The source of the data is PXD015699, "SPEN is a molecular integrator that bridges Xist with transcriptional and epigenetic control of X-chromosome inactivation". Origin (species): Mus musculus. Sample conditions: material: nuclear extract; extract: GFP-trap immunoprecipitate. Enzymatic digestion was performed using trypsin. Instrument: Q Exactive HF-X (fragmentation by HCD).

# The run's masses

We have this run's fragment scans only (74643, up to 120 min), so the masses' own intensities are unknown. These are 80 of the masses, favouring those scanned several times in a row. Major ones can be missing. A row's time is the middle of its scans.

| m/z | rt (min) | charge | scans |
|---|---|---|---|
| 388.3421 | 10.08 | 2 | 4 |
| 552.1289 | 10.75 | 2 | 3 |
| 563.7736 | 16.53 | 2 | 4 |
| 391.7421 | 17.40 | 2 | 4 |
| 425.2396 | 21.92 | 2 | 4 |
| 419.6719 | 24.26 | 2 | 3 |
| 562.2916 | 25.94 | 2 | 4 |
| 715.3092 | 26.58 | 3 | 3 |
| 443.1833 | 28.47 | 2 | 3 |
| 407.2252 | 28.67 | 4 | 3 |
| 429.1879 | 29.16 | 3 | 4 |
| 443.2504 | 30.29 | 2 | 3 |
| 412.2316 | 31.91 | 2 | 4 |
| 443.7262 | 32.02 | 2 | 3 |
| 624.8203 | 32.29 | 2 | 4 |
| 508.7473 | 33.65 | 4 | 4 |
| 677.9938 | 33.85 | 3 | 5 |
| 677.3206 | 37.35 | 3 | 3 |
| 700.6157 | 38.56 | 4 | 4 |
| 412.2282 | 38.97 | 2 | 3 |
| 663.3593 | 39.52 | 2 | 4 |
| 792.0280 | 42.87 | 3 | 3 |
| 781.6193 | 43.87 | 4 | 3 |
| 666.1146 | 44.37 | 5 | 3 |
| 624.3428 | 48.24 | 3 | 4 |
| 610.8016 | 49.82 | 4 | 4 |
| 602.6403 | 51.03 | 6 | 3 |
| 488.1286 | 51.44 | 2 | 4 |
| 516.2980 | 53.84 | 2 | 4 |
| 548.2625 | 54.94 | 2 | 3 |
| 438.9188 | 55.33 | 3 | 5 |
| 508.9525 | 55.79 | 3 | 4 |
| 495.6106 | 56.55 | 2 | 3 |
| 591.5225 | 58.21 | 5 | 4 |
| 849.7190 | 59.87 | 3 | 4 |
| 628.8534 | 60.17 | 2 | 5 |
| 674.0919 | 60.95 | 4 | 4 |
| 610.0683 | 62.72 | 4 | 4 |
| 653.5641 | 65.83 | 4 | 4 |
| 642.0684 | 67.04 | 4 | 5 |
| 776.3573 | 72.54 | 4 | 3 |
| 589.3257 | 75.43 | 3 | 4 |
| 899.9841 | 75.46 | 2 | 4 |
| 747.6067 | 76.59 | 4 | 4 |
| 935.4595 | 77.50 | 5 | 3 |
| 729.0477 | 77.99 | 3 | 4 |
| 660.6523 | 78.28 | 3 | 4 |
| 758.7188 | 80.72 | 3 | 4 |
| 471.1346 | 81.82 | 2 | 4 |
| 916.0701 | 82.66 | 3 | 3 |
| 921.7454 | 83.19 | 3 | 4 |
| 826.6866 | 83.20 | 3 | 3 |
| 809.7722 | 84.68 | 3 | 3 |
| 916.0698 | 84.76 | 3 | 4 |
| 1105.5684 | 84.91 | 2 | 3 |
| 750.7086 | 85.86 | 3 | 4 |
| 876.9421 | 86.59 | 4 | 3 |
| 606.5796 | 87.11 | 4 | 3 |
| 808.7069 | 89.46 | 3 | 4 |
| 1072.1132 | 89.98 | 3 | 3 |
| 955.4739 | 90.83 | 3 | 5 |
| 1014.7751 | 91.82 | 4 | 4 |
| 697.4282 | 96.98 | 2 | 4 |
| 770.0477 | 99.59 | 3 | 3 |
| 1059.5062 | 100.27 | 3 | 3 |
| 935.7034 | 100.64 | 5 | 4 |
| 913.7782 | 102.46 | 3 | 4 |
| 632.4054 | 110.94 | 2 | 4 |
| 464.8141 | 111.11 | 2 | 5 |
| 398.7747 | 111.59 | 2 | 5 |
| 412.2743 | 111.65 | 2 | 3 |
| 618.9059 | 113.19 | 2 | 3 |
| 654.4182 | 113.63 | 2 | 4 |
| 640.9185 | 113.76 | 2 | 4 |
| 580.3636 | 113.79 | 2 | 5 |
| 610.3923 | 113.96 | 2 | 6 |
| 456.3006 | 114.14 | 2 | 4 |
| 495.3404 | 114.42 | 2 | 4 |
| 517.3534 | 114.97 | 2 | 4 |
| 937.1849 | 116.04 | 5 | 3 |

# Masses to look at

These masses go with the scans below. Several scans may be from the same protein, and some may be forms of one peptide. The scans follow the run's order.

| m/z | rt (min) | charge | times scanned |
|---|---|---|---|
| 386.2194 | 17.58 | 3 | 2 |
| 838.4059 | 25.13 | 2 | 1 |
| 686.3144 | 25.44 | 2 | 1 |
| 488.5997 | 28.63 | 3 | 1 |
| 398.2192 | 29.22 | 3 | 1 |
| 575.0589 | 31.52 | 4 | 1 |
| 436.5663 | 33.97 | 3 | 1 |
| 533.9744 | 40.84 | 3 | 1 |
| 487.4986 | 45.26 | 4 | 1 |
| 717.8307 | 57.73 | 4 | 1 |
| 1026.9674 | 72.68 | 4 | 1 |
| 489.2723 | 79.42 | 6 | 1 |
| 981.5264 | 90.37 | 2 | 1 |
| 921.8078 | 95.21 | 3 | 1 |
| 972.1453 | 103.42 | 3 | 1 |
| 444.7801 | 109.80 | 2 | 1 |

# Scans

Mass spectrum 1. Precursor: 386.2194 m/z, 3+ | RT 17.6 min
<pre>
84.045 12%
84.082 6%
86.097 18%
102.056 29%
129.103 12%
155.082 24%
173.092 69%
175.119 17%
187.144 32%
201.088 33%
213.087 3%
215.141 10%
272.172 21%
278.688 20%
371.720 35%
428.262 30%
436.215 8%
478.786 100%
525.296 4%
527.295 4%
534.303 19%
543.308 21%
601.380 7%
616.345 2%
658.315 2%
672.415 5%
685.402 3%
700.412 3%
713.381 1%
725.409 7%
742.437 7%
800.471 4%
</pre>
Candidate: AETIGEKRPR, probability 99%
Assignments: 84.045: imm E-H2O, 84.082: imm K-NH3, 86.097: imm L/I, 102.056: imm E, 173.092: a2, 175.119: y1, 187.144: internal-TI-CO, 201.088: b2, 215.141: internal-TI, 272.172: y2, 278.688: y4²⁺, 371.720: y6²⁺, 428.262: y7²⁺, 478.786: y8²⁺, 534.303: y9-H2O²⁺, 543.308: y9²⁺, 725.409: y6-NH3, 742.437: y6

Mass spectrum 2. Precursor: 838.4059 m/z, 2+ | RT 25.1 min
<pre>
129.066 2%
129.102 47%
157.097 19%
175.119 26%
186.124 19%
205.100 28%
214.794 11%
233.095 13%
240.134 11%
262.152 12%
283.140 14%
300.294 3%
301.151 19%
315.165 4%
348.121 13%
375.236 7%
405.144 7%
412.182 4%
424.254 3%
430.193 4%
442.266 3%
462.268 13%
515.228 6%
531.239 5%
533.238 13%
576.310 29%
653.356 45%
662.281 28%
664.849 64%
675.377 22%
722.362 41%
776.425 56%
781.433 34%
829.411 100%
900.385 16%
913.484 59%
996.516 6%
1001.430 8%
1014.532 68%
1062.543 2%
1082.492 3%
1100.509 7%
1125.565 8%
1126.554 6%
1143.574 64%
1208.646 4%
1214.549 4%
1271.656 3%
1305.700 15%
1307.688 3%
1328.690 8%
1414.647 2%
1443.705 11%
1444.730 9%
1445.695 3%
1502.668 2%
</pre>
Candidate: TMDGKETHTVNSLSR, probability 99%
Assignments: 175.119: y1, 186.124: internal-GK, 205.100: a2, 233.095: b2, 262.152: y2, 301.151: internal-DGK, 315.165: internal-GKE, 348.121: b3, 375.236: y3, 405.144: b4, 430.193: internal-DGKE, 462.268: y4, 515.228: b5-H2O, 533.238: b5, 576.310: y5, 662.281: b6, 664.849: y12²⁺, 675.377: y6, 722.362: y13²⁺, 776.425: y7, 900.385: b8, 913.484: y8, 996.516: y9-H2O, 1001.430: b9, 1014.532: y9, 1082.492: b10-H2O, 1100.509: b10, 1125.565: y10-H2O, 1126.554: y10-NH3, 1143.574: y10, 1214.549: b11, 1328.690: y12, 1443.705: y13

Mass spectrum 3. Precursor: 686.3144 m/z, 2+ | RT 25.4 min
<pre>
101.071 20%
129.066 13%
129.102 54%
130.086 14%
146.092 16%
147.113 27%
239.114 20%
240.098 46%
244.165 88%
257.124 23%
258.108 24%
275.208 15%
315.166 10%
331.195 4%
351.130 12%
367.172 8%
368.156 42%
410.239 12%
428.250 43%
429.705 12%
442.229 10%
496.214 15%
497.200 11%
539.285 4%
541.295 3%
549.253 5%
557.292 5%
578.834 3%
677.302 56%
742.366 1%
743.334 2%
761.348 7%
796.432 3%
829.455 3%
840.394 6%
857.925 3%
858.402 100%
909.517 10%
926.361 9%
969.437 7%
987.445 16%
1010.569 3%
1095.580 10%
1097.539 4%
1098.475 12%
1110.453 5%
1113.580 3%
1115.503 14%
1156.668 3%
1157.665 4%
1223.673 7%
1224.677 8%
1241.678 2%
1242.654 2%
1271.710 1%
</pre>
Candidate: QQQEPTCEPSPK, probability 99%
Assignments: 101.071: a1, 129.102: y1-H2O, 130.086: y1-NH3, 147.113: y1, 239.114: b2-H2O, 240.098: b2-NH3, 244.165: y2, 257.124: b2, 258.108: internal-QE, 331.195: y3, 367.172: b3-H2O, 368.156: b3-NH3, 410.239: y4-H2O, 428.250: y4, 429.705: y8²⁺, 496.214: b4-H2O, 497.200: b4-NH3, 539.285: y5-H2O, 549.253: y10-H2O²⁺, 557.292: y5, 677.302: p-H2O²⁺, 743.334: y7-H2O, 761.348: y7, 840.394: y8-H2O, 858.402: y8, 926.361: b8-H2O, 969.437: y9-H2O, 987.445: y9, 1098.475: y10-NH3, 1110.453: b10-H2O, 1115.503: y10

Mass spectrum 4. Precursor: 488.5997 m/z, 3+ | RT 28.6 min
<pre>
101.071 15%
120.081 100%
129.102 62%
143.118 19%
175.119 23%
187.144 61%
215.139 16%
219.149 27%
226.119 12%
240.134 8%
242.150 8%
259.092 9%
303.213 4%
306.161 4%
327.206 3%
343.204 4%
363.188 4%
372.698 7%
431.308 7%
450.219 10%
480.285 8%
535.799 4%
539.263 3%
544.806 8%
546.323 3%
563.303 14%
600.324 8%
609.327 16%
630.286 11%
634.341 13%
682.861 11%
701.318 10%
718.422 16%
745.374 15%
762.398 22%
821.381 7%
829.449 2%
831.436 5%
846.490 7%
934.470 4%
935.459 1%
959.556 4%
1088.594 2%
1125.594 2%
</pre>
Candidate: VFEELQATDKKR, probability 99%
Assignments: 101.071: imm Q, 120.081: imm F, 175.119: y1, 219.149: a2, 242.150: internal-LQ, 259.092: internal-EE, 303.213: y2, 431.308: y3, 480.285: y8²⁺, 535.799: y9-H2O²⁺, 544.806: y9²⁺, 600.324: y10-H2O²⁺, 609.327: y10²⁺, 682.861: y11²⁺, 718.422: y6, 829.449: y7-NH3, 959.556: y8
Further peaks fit a co-eluting peptide: TLQALSSEK, 2+, precursor 488.77. Ions: 215.139: b2, 363.188: y3, 450.219: y4, 563.303: y5, 634.341: y6, 762.398: y7

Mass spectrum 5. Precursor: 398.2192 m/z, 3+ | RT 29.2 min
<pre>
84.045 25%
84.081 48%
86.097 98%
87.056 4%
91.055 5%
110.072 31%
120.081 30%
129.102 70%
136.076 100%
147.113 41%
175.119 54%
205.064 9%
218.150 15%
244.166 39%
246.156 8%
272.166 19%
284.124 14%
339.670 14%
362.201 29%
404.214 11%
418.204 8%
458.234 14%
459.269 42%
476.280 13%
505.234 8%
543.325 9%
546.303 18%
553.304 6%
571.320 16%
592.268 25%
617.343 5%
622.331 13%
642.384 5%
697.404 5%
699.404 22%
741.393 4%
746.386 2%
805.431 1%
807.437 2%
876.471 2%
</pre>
Candidate: TARELYGNIR, probability 99%
Assignments: 84.045: imm E-H2O, 86.097: imm L/I, 87.056: imm N, 136.076: imm Y, 175.119: y1, 458.234: b4, 459.269: y4, 543.325: a5, 546.303: y9²⁺, 571.320: b5, 622.331: y5

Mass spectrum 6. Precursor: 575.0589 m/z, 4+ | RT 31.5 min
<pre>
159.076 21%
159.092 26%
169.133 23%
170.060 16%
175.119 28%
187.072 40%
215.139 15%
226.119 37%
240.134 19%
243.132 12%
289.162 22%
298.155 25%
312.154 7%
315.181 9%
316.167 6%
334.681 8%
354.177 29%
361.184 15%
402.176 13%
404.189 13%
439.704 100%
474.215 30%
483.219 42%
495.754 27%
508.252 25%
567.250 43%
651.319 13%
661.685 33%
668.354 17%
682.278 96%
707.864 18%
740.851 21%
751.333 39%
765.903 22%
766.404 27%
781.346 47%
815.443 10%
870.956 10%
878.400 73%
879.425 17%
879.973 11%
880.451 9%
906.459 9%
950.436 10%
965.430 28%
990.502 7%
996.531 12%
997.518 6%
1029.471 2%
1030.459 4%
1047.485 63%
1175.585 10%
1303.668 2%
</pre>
Candidate: KWPQQVVQKKPAQGGEFGER, probability 99%
Assignments: 159.092: imm W, 175.119: y1, 298.155: b2-NH3, 315.181: b2, 334.681: b5²⁺, 354.177: internal-PQQ, 361.184: y3, 508.252: y4, 651.319: b5-NH3, 661.685: y18³⁺, 668.354: b5, 707.864: y13-NH3²⁺, 751.333: y7, 765.903: y14²⁺, 766.404: y14²⁺ M+1, 815.443: y15²⁺, 870.956: y16-NH3²⁺, 950.436: y9, 997.518: b18²⁺, 1029.471: y10-H2O, 1030.459: y10-NH3, 1047.485: y10, 1175.585: y11, 1303.668: y12

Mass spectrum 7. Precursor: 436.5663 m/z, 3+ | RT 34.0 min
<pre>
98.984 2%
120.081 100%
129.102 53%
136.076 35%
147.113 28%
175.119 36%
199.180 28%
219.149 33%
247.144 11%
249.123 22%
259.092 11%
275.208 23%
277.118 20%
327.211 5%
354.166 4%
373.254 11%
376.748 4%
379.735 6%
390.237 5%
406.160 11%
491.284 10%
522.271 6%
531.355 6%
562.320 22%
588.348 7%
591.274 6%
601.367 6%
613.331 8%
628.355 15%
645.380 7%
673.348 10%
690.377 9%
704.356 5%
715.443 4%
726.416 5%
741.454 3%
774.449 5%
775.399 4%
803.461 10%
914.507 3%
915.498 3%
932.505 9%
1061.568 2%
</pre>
Against scan 4, the neutral mass is about 156.10 Da lighter. Moved by the same mass: that scan's y2 to 147.113 (y1 here), y3 to 275.208 (y2 here), y6 to 562.320 (y5 here), y8 to 803.461 (y7 here).
Candidate: VFEELQATDKK, probability 99%
Assignments: 120.081: imm F, 129.102: y1-H2O, 147.113: y1, 219.149: a2, 247.144: b2, 249.123: internal-FE-CO, 259.092: internal-EE, 275.208: y2, 277.118: internal-FE, 390.237: y3, 406.160: internal-FEE, 491.284: y4, 522.271: y9-H2O²⁺, 562.320: y5, 673.348: y6-NH3, 690.377: y6, 803.461: y7, 932.505: y8

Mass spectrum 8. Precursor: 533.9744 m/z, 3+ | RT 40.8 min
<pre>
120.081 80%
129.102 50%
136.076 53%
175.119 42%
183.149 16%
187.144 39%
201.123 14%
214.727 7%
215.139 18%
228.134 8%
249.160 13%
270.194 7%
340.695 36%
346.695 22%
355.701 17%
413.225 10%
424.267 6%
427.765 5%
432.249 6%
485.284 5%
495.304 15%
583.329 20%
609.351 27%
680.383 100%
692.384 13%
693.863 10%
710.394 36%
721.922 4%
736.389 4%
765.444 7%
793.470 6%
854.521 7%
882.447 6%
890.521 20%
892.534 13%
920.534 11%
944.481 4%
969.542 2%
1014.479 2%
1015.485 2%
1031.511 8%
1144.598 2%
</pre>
Candidate: RLPGANTPLPGLTHR, probability 99%
Assignments: 175.119: y1, 187.144: internal-LT-CO, 215.139: internal-LT, 270.194: b2, 340.695: y6²⁺, 346.695: b7-H2O²⁺, 355.701: b7²⁺, 413.225: y3, 424.267: b4, 495.304: b5, 583.329: y5, 609.351: b6, 680.383: y6, 692.384: b7-H2O, 710.394: b7, 793.470: y7, 890.521: y8, 892.534: a9, 920.534: b9

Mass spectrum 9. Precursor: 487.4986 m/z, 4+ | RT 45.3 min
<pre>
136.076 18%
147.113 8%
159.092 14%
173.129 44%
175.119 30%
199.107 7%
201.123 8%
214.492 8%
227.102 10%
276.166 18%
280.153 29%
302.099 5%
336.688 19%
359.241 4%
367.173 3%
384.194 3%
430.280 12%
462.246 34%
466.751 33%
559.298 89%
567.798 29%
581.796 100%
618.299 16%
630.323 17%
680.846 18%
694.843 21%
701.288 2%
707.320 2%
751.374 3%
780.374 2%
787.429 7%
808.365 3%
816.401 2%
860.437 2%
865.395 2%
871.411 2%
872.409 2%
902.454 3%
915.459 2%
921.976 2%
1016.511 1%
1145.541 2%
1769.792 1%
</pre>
Candidate: YLLRRDDTEPEPWTR, probability 99%
Assignments: 136.076: imm Y, 159.092: imm W, 175.119: y1, 199.107: internal-EP-CO, 227.102: internal-EP, 276.166: y2, 280.153: y4²⁺, 384.194: y6-H2O²⁺, 462.246: y3, 466.751: b7²⁺, 559.298: y4, 581.796: b9²⁺, 630.323: b10²⁺, 694.843: b11²⁺, 915.459: b7-NH3, 1016.511: b8-NH3

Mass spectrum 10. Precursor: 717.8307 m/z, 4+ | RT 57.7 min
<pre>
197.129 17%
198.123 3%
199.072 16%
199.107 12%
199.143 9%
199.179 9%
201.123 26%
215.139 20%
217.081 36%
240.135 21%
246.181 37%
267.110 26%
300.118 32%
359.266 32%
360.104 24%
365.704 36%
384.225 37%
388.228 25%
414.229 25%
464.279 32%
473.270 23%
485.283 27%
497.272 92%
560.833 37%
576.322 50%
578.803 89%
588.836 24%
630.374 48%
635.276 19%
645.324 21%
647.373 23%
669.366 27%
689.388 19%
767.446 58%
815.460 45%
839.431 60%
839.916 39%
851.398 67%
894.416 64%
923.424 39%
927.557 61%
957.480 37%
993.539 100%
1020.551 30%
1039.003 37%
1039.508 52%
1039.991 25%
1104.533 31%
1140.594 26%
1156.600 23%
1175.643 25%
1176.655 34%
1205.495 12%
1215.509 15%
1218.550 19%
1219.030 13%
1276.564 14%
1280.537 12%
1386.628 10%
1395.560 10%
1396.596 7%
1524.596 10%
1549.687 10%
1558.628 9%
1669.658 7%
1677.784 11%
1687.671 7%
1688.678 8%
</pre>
Candidate: TSEDDIMYHVKYDDYPEHGVDIVK, probability 99%
Assignments: 246.181: y2, 300.118: b3-H2O, 359.266: y3, 360.104: internal-EDD, 384.225: y7²⁺, 497.272: y9²⁺, 578.803: y10²⁺, 630.374: y6, 635.276: internal-PEHGVD, 767.446: y7, 957.480: y16²⁺, 993.539: y9, 1039.003: y17²⁺, 1039.508: y17²⁺ M+1, 1104.533: y18²⁺, 1156.600: y10

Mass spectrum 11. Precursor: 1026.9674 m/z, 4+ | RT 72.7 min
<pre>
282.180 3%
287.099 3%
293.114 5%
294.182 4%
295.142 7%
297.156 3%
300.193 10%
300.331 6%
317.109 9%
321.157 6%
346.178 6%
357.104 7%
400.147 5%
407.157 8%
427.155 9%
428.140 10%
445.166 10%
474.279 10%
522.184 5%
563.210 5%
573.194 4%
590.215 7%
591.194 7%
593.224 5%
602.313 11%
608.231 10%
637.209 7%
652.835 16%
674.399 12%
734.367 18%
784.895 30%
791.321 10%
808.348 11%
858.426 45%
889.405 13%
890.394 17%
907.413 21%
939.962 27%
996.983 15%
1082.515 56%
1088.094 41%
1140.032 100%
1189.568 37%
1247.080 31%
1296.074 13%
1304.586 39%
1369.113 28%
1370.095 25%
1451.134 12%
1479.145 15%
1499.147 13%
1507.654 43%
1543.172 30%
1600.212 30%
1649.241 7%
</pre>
Candidate: SNDGAYSLVLAGGYEDDVDNGNYFTYTGSGGRDLSGNKR, probability 99%
Assignments: 282.180: internal-SLV-H2O, 287.099: internal-NDG, 293.114: internal-YE, 300.193: internal-SLV, 317.109: b3, 357.104: b4-NH3, 407.157: internal-DGAY, 427.155: b5-H2O, 428.140: b5-NH3, 445.166: b5, 474.279: y4, 590.215: b6-H2O, 591.194: b6-NH3, 602.313: y12²⁺, 608.231: b6, 652.835: y13²⁺, 674.399: y6, 734.367: y14²⁺, 784.895: y15²⁺, 791.321: b8-NH3, 808.348: b8, 858.426: y16²⁺, 889.405: b9-H2O, 890.394: b9-NH3, 907.413: b9, 939.962: y17²⁺, 996.983: y18²⁺, 1082.515: y20²⁺, 1140.032: y21²⁺, 1189.568: y22²⁺, 1247.080: y23²⁺, 1296.074: y24-NH3²⁺, 1304.586: y24²⁺, 1369.113: y25²⁺, 1479.145: y27²⁺, 1499.147: y28-NH3²⁺, 1507.654: y28²⁺, 1543.172: y29²⁺, 1649.241: y31²⁺

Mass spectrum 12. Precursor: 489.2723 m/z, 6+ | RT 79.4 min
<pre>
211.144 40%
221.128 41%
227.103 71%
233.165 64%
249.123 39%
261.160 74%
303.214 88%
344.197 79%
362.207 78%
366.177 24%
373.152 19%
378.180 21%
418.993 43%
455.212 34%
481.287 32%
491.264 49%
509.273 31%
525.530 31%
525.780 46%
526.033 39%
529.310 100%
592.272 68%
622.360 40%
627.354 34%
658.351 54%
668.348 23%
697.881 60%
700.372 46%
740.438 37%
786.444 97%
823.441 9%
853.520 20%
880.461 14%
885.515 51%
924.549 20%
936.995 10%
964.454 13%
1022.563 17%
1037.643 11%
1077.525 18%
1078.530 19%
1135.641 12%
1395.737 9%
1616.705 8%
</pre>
Candidate: LFTFLPLPEIDHIMQLHVKEPEKR, probability 99%
Assignments: 211.144: internal-LP, 221.128: internal-FT-CO, 227.103: internal-PE, 233.165: a2, 249.123: internal-FT, 261.160: b2, 303.214: y2, 344.197: b3-H2O, 362.207: b3, 366.177: internal-IDH, 455.212: internal-PEID, 491.264: b4-H2O, 509.273: b4, 529.310: y4, 592.272: internal-PEIDH, 622.360: b5, 658.351: y5, 697.881: y11²⁺, 700.372: y17³⁺, 786.444: y6, 880.461: y14²⁺, 885.515: y7, 936.995: y15²⁺, 1022.563: y8, 1135.641: y9

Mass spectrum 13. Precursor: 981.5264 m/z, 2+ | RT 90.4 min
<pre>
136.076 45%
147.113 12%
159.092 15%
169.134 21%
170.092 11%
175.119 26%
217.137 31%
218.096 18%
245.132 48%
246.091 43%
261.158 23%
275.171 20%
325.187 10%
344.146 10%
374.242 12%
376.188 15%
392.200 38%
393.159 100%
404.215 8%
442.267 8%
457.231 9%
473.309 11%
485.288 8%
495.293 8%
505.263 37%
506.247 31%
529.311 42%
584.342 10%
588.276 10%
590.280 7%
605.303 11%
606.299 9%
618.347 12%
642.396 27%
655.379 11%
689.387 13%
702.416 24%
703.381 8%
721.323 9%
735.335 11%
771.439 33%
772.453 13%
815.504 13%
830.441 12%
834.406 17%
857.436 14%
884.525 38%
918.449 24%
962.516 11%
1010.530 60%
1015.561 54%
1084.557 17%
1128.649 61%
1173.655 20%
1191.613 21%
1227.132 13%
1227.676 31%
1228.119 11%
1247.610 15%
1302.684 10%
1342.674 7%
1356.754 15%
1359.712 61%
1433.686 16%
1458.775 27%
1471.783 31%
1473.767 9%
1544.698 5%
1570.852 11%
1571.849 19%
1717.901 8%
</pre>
Candidate: IMFVDEVLMIELPKER, probability 99%
Assignments: 175.119: y1, 217.137: a2, 245.132: b2, 344.146: internal-VDE, 392.200: b3, 457.231: internal-DEVL, 529.311: y4, 606.299: b5, 642.396: y5, 735.335: b6, 771.439: y6, 834.406: b7, 884.525: y7, 1015.561: y8, 1128.649: y9, 1191.613: b10, 1356.754: y11, 1471.783: y12, 1570.852: y13, 1571.849: y13 M+1, 1717.901: y14

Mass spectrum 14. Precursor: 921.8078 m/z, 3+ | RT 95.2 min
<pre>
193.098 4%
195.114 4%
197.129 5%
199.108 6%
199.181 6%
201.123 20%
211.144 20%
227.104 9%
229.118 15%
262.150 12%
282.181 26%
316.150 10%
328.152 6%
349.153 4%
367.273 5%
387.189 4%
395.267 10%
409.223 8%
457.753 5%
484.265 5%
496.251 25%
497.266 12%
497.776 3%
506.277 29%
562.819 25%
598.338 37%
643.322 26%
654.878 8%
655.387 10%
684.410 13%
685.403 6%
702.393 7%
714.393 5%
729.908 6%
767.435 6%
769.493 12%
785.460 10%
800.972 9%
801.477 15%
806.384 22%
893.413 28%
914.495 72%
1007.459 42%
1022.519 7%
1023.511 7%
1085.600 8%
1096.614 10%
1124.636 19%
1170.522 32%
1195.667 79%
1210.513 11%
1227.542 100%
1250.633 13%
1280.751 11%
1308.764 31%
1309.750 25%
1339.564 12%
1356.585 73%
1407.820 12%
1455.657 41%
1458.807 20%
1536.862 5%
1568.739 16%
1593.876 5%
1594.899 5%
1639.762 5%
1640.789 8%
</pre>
Candidate: VTRDVLTEPLAIVEGYNSYFSFSR, probability 99%
Assignments: 199.108: internal-EP-CO, 201.123: b2, 211.144: internal-PL, 227.104: internal-EP, 229.118: internal-VE, 262.150: y2, 282.181: internal-PLA, 328.152: internal-TEP, 395.267: internal-PLAI, 409.223: y3, 457.753: b8²⁺, 496.251: y4, 506.277: b9²⁺, 562.819: b10²⁺, 598.338: b11²⁺, 643.322: y5, 654.878: b12²⁺, 684.410: b6, 767.435: b7-H2O, 785.460: b7, 806.384: y6, 893.413: y7, 914.495: b8, 1007.459: y8, 1124.636: b10, 1170.522: y9, 1195.667: b11, 1210.513: y10-NH3, 1227.542: y10, 1280.751: a12, 1308.764: b12, 1339.564: y11-NH3, 1356.585: y11, 1407.820: b13, 1455.657: y12, 1536.862: b14, 1568.739: y13, 1593.876: b15, 1639.762: y14

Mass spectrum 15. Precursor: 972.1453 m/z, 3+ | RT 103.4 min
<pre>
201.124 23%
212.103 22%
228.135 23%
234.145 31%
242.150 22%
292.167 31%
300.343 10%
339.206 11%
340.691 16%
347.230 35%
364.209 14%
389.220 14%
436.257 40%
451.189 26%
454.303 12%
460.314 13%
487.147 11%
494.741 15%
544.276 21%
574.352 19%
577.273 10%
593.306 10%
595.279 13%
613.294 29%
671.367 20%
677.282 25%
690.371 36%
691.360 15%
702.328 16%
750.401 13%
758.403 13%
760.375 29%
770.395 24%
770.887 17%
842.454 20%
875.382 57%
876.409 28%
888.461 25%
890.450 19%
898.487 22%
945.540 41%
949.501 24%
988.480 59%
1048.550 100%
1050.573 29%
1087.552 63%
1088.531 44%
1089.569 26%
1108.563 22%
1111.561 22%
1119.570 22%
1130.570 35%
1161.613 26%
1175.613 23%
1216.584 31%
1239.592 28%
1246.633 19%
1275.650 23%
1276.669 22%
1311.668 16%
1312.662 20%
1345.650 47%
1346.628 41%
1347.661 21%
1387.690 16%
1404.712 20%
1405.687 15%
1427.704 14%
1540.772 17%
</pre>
Candidate: HSSTTVFDLVEEYENICGSQVNILSK picked at isotope +2, probability 75%; else HSSTTVFDLVEEYEN[Deamidated]ICGSQVNILSK picked at isotope +1, probability 10%
Assignments, taking the likeliest candidate: 234.145: y2, 347.230: y3, 460.314: y4, 494.741: b9²⁺, 544.276: b10²⁺, 574.352: y5, 595.279: b6-H2O, 613.294: b6, 760.375: b7, 875.382: b8, 945.540: y9, 988.480: b9, 1048.550: y10, 1087.552: b10, 1161.613: y11, 1216.584: b11, 1275.650: y12, 1345.650: b12, 1387.690: y13-NH3, 1404.712: y13

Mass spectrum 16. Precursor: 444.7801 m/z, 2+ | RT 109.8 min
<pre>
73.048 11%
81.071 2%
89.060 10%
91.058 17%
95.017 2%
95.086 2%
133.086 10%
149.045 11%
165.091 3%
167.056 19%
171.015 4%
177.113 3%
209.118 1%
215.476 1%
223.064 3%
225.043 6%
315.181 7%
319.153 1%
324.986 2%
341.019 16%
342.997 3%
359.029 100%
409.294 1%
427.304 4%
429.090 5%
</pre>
Candidate: unknown

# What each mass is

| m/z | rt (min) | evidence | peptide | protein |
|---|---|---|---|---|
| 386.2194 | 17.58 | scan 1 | AETIGEKRPR | Hmga2 |
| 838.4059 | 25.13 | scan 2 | TMDGKETHTVNSLSR | Uhrf1 |
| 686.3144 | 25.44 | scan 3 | QQQEPTCEPSPK | Hmga2 |
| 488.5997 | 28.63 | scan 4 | VFEELQATDKKR | Nup107 |
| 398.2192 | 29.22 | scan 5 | TARELYGNIR | Uhrf1 |
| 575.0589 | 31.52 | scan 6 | KWPQQVVQKKPAQGGEFGER | a variant or close relative of Hmga2 |
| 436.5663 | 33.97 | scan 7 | VFEELQATDKK | Nup107 |
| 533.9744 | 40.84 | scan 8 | RLPGANTPLPGLTHR | Phf12 |
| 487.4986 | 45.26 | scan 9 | YLLRRDDTEPEPWTR | Uhrf1 |
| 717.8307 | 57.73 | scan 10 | TSEDDIMYHVKYDDYPEHGVDIVK | Uhrf1 |
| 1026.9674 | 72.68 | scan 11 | SNDGAYSLVLAGGYEDDVDNGNYFTYTGSGGRDLSGNKR | Uhrf1 |
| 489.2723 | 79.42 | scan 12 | LFTFLPLPEIDHIMQLHVKEPEKR | Yars2 |
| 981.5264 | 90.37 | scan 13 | IMFVDEVLMIELPKER | Uhrf1 |
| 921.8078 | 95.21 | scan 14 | VTRDVLTEPLAIVEGYNSYFSFSR | Apex2 |
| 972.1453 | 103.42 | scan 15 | HSSTTVFDLVEEYENICGSQVNILSK picked at isotope +2 (uncertain) | Nup107 |
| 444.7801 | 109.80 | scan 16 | not assigned | - |

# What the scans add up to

- Scans 1, 3 and 6: 3 peptides of High mobility group protein HMGI-C (Hmga2, P52927) or of its close relatives.
- Scans 2, 5, 9, 10, 11 and 13: 6 peptides of E3 ubiquitin-protein ligase UHRF1 (Uhrf1, Q8VDF2). These scans cover residues 7-21, 173-196, 247-256, 268-283, 458-496 and 582-596 of its 782 residues.
- Scans 4, 7 and 15: 3 peptides of Nuclear pore complex protein Nup107 (Nup107, Q8BH74). These scans cover residues 166-191 and 493-504 of its 926 residues.